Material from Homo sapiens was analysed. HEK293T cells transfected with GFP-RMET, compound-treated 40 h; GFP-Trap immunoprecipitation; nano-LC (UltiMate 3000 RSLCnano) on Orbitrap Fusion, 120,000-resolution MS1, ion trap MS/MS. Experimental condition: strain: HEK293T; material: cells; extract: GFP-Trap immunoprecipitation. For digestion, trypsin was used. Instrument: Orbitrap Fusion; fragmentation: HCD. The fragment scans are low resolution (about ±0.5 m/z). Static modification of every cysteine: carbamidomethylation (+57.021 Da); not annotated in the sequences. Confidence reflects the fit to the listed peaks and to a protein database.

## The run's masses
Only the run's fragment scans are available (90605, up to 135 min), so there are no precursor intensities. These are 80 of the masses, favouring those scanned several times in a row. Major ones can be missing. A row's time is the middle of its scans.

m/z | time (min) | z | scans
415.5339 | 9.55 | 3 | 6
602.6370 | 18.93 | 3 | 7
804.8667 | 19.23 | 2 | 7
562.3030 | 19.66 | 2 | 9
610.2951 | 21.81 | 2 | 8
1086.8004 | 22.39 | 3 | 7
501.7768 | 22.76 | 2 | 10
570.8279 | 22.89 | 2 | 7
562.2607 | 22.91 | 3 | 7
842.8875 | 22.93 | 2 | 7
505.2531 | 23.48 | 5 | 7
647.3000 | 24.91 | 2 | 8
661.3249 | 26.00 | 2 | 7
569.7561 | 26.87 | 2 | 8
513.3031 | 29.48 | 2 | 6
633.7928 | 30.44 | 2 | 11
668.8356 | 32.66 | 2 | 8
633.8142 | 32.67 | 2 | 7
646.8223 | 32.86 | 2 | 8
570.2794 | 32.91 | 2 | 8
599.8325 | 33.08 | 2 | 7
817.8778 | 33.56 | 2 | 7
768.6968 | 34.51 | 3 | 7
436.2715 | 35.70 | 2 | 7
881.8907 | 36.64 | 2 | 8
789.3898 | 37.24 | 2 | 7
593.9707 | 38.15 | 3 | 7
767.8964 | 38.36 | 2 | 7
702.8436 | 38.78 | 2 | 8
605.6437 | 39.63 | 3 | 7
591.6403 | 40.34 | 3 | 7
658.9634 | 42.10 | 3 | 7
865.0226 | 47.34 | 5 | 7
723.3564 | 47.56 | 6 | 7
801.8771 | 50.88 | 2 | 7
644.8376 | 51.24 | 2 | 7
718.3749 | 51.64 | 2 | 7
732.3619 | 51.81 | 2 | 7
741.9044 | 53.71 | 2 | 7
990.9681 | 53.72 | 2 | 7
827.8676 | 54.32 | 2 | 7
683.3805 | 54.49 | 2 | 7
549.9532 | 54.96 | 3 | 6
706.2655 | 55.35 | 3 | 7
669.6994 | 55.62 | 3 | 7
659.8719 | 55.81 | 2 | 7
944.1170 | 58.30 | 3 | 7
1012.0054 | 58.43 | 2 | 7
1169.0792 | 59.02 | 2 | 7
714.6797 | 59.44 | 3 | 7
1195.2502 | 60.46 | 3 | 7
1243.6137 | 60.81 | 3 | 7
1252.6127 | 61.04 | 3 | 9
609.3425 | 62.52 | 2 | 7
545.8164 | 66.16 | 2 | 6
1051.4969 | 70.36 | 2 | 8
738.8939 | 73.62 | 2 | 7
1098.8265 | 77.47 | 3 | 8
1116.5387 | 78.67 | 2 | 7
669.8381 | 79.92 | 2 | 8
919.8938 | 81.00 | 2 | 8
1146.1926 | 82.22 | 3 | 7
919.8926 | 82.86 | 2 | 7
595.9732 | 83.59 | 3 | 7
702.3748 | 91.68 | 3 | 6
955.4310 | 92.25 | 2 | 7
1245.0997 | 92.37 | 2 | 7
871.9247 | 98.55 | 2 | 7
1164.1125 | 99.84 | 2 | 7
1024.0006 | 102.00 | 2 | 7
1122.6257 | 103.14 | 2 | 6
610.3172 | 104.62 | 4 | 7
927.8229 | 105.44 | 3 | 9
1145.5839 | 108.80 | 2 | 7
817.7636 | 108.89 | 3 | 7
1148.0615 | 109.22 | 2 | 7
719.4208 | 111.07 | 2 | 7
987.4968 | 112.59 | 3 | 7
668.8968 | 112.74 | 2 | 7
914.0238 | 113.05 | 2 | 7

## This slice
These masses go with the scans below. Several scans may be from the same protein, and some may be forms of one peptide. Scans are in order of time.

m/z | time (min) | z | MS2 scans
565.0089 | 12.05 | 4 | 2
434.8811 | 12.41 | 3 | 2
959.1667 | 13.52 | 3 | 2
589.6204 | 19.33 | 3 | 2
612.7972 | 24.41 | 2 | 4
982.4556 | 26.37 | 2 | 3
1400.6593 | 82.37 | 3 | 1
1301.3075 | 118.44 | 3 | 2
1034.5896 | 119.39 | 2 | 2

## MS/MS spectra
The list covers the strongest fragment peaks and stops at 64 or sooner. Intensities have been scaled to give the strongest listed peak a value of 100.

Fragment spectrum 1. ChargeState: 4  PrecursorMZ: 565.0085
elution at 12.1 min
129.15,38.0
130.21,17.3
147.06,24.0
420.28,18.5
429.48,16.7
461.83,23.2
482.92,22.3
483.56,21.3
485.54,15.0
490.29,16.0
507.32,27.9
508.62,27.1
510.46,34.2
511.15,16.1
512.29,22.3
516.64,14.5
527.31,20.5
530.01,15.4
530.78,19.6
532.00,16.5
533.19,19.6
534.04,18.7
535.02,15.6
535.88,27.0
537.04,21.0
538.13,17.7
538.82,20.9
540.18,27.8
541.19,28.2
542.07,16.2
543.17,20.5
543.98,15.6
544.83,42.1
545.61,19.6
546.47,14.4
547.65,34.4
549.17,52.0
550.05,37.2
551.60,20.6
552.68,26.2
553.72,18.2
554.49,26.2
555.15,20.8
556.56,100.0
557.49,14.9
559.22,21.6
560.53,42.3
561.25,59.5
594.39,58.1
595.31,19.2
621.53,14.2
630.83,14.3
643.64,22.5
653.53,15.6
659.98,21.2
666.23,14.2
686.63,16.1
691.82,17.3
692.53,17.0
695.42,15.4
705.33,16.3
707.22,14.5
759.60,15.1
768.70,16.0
Best match: Q[Deamidated]AVEM[Oxidation]KNDKSEEEQSSSSVK, probability 60%; or QAVEM[Oxidation]KN[Deamidated]DKSEEEQSSSSVK, probability 30%; or QAVEM[Oxidation]KNDKSEEEQ[Deamidated]SSSSVK, probability 5%
From: Heterogeneous nuclear ribonucleoproteins C1/C2 (HNRNPC, P07910)
Peak annotations (best match): 129.15: y1-H2O, 147.06: y1, 420.28: y4, 507.32: y5, 559.22: b5-NH3, 560.53: p-H2O(4+), 594.39: y6, 595.31: y6 isotope

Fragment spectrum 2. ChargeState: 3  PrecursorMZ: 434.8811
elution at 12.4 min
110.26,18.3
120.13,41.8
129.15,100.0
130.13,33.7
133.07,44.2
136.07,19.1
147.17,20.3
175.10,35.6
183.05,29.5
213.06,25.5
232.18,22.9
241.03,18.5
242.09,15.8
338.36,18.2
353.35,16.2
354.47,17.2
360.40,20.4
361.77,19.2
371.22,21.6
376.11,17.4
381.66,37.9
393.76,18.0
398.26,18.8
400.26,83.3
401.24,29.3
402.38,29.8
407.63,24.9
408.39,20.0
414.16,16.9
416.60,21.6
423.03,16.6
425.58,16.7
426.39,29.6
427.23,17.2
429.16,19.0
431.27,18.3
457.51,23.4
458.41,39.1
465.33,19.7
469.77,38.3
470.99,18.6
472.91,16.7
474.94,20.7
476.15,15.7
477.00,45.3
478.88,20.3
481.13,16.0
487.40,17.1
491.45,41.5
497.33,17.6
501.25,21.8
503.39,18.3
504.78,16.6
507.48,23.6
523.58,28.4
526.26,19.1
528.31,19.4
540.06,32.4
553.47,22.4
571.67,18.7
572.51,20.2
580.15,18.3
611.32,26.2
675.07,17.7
Best match: CPLQEM[Oxidation]KPQR, probability 99%
From: ATP-dependent RNA helicase DDX55 (DDX55, Q8NHQ9)
Peak annotations: 133.07: a1, 175.10: y1, 338.36: y5(2+), 371.22: b3, 381.66: y9(3+), 400.26: y3, 401.24: y3 isotope, 429.16: p-H2O(3+), 523.58: y8(2+), 528.31: y4

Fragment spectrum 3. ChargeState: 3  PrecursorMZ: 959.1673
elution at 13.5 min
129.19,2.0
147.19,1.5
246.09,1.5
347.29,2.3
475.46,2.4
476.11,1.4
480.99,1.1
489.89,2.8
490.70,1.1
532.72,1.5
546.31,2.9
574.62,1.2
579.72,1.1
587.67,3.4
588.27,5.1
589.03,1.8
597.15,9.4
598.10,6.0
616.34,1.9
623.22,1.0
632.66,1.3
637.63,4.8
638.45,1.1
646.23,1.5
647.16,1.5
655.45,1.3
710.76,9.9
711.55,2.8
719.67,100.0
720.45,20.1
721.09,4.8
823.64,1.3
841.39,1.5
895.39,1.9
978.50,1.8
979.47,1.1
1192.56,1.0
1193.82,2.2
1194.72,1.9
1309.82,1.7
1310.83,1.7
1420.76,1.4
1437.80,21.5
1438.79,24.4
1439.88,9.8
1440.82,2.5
Best match: unknown

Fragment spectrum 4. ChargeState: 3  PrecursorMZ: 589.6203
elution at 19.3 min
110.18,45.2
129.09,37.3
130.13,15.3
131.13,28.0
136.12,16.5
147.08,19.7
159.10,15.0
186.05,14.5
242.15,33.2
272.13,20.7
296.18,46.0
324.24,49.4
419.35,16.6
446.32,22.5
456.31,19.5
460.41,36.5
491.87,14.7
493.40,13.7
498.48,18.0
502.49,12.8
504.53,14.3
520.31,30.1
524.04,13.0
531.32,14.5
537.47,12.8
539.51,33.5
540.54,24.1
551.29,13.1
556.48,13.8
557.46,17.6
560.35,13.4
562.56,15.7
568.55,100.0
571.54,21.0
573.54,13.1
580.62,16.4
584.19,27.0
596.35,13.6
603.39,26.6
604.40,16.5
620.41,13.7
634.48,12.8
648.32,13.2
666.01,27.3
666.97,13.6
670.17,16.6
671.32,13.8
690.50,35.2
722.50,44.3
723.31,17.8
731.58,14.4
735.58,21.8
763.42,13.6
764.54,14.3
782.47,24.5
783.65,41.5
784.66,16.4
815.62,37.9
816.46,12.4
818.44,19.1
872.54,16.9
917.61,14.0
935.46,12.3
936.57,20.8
Best match: HWIGCGAHLSKPM[Oxidation]EK, probability 99%
From: Small ribosomal subunit protein bS16m (MRPS16, Q9Y3D3)
Peak annotations: 110.18: immonium H, 129.09: y1-H2O, 147.08: y1, 159.10: immonium W, 296.18: a2, 324.24: b2, 460.41: b8(2+), 493.40: y8(2+), 520.31: y4, 557.46: y10(2+), 560.35: b10(2+), 648.32: y5, 666.01: y12(2+), 722.50: y13(2+), 735.58: y6, 782.47: b7, 815.62: y14(2+)

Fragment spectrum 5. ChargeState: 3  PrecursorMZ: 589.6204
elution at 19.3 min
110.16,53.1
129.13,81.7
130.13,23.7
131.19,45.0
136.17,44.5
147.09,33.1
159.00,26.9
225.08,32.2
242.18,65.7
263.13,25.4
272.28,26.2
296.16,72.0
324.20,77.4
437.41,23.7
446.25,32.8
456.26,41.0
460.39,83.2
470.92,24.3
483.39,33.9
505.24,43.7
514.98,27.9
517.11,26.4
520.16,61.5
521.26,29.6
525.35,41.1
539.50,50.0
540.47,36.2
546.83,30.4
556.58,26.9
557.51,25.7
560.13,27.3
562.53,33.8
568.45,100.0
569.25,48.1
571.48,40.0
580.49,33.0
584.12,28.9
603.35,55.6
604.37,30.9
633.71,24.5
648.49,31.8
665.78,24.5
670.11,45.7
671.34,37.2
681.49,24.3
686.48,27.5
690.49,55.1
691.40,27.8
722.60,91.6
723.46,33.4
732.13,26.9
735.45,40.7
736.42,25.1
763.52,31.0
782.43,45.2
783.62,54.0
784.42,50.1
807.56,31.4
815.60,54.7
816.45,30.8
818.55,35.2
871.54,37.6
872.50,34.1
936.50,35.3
Same precursor as scan 4 and at about the same time. The peaks in common include scan 4's b10(2+), y1, y4, y5, y6, y12(2+), y13(2+) and y14(2+).
Best match: HWIGCGAHLSKPM[Oxidation]EK, probability 99%
From: Small ribosomal subunit protein bS16m (MRPS16, Q9Y3D3)
Peak annotations: 110.16: immonium H, 129.13: y1-H2O, 147.09: y1, 159.00: immonium W, 296.16: a2, 324.20: b2, 437.41: b3, 460.39: b8(2+), 517.11: b9(2+), 520.16: y4, 560.13: b10(2+), 648.49: y5, 665.78: y12(2+), 722.60: y13(2+), 735.45: y6, 736.42: y6 isotope, 782.43: b7, 815.60: y14(2+)

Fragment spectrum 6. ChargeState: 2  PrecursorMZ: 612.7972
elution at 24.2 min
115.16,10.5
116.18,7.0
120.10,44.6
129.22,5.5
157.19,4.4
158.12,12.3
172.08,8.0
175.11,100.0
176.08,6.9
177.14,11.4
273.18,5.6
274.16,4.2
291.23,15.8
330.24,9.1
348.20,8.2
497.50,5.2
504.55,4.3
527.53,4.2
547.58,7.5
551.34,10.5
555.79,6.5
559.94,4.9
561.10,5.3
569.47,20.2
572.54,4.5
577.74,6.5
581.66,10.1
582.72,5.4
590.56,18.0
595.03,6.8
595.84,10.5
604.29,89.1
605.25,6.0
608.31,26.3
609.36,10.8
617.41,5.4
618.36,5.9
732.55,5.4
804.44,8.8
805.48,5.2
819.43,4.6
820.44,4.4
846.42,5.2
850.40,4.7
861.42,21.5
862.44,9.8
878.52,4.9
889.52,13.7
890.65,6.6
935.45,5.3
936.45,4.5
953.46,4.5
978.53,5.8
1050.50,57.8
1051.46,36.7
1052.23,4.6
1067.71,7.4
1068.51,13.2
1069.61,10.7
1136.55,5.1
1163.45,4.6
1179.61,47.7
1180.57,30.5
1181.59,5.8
Best match: GGGFGGR[Dimethyl]GGFGDR, probability 75%
From: rRNA 2'-O-methyltransferase fibrillarin (FBL, P22087), if the peptide is right
Peak annotations: 115.16: b2, 120.10: immonium F, 157.19: y1-H2O, 158.12: y1-NH3, 172.08: b3, 175.11: y1, 273.18: y2-NH3, 291.23: a4, 330.24: y3-NH3, 348.20: a5, 527.53: y10(2+), 551.34: y5, 555.79: y11(2+), 604.29: p-H2O(2+), 608.31: y6, 609.36: y6 isotope, 617.41: b7, 850.40: a10, 861.42: b10-NH3, 862.44: b10-NH3 isotope, 878.52: b10, 889.52: y9-NH3, 890.65: y9-NH3 isotope, 935.45: b11, 1050.50: b12, 1051.46: b12 isotope

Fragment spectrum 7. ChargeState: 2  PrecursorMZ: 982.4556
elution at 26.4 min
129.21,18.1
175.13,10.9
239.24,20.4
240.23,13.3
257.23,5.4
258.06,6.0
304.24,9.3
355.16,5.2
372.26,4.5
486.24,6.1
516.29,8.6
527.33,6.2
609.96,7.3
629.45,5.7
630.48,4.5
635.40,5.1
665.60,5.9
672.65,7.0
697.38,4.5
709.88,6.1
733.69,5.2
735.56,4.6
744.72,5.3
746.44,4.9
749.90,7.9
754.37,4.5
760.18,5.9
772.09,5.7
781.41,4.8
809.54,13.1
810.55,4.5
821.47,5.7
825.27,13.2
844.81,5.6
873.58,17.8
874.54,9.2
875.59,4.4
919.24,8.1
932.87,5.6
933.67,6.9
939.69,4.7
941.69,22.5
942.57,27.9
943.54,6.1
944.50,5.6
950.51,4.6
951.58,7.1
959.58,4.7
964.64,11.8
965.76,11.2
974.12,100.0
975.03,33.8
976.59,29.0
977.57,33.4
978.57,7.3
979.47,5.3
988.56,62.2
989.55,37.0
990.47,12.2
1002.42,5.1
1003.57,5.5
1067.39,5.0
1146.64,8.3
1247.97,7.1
Best match: QKN[Deamidated]GDTSTEEPM[Oxidation]LNVQR, probability 98%
From: Small ribosomal subunit protein mS34 (MRPS34, P82930)
Peak annotations: 175.13: y1, 239.24: b2-H2O, 257.23: b2, 355.16: b3-NH3, 372.26: b3, 516.29: y4, 527.33: b5-NH3, 629.45: y5, 873.58: y7, 874.54: y7 isotope, 1002.42: y8

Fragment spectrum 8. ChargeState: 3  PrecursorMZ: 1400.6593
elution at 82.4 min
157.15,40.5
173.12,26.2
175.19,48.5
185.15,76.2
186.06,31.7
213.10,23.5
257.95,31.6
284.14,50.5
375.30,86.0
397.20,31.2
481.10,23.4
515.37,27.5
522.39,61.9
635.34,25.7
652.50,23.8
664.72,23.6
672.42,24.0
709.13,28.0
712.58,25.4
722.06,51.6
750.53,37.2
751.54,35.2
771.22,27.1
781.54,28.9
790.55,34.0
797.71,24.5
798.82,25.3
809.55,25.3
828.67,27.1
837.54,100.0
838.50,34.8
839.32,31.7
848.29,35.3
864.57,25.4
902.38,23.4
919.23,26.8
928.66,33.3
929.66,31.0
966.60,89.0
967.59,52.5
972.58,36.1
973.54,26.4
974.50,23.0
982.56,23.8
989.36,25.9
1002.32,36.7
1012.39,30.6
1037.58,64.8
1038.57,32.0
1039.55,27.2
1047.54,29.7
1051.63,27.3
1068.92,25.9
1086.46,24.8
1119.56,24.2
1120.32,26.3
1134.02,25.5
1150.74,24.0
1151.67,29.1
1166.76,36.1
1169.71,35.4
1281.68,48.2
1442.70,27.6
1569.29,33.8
Best match: no reliable match

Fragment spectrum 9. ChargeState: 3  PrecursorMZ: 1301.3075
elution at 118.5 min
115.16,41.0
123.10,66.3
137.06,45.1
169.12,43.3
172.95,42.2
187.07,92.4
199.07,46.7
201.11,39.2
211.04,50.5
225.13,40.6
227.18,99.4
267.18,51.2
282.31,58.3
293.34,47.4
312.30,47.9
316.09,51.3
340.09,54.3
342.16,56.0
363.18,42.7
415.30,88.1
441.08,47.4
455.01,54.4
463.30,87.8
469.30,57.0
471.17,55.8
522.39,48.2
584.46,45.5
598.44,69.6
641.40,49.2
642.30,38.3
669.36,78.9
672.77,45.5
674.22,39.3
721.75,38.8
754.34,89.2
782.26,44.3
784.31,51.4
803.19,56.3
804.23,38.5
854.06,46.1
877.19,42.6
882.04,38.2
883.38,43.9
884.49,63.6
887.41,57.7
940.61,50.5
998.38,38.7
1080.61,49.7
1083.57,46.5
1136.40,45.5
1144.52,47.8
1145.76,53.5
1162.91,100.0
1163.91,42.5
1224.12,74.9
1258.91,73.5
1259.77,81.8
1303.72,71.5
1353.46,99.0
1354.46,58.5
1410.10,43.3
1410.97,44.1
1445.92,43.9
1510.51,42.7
Best match: VSLDPELEEALTSASDTELCDLAAILGM[Oxidation]HNLITNTK as its M+1 isotope, probability 40%; or VSLDPELEEALTSASDTELCDLAAILGM[Oxidation]HN[Deamidated]LITNTK, probability 25%; or VSLDPELEEALTSASDTELCDLAAILGM[Oxidation]HNLITN[Deamidated]TK, probability 5%
From: Tropomodulin-3 (TMOD3, Q9NYL9), if the peptide is right
Peak annotations (best match): 187.07: b2, 415.30: b4, 463.30: y4, 641.40: b6, 754.34: b7, 803.19: y7, 883.38: b8, 940.61: y8, 1083.57: b10, 1144.52: y10, 1258.91: y23(2+), 1353.46: y25(2+), 1410.10: y26(2+)

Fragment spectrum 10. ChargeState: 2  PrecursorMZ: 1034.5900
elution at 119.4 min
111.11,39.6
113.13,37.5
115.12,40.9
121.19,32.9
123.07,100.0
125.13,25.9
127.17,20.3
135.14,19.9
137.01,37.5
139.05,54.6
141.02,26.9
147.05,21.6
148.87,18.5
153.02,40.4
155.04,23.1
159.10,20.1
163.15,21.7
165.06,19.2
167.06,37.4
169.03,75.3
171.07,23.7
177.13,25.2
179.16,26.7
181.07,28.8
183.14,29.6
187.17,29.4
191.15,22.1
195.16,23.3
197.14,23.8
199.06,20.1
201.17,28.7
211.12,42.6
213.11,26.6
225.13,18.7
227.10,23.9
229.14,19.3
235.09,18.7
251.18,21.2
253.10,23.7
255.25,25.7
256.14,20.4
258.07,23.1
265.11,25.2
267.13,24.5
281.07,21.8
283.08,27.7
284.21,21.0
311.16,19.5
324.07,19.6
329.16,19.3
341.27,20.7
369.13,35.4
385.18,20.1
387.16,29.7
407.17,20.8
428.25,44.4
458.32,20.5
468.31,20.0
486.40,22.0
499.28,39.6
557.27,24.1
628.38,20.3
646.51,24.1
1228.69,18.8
Best match: EVTGVVAALEQLVLM[Oxidation]APLAK, probability 90%
From: E3 ubiquitin-protein ligase RNF10 (RNF10, Q8N5U6)
Peak annotations: 147.05: y1, 201.17: a2 or y2-NH3, 211.12: b2-H2O, 229.14: b2, 369.13: b4-H2O, 387.16: b4, 428.25: y4, 458.32: a5, 468.31: b5-H2O, 486.40: b5, 499.28: y5, 557.27: a6, 628.38: a7 or y6-H2O, 646.51: y6, 1228.69: y11

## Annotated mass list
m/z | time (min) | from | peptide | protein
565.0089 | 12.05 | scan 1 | Q[Deamidated]AVEM[Oxidation]KNDKSEEEQSSSSVK (site uncertain) | HNRNPC
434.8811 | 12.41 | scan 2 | CPLQEM[Oxidation]KPQR | DDX55
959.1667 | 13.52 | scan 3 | unlabelled | -
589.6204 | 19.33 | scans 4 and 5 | HWIGCGAHLSKPM[Oxidation]EK | MRPS16
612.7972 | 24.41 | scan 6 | GGGFGGR[Dimethyl]GGFGDR (uncertain) | FBL, if the peptide is right
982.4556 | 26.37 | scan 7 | QKN[Deamidated]GDTSTEEPM[Oxidation]LNVQR | MRPS34
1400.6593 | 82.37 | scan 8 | unlabelled | -
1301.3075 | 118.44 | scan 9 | VSLDPELEEALTSASDTELCDLAAILGM[Oxidation]HNLITNTK as its M+1 isotope (only a guess) | TMOD3, if the peptide is right
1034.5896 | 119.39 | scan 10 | EVTGVVAALEQLVLM[Oxidation]APLAK | RNF10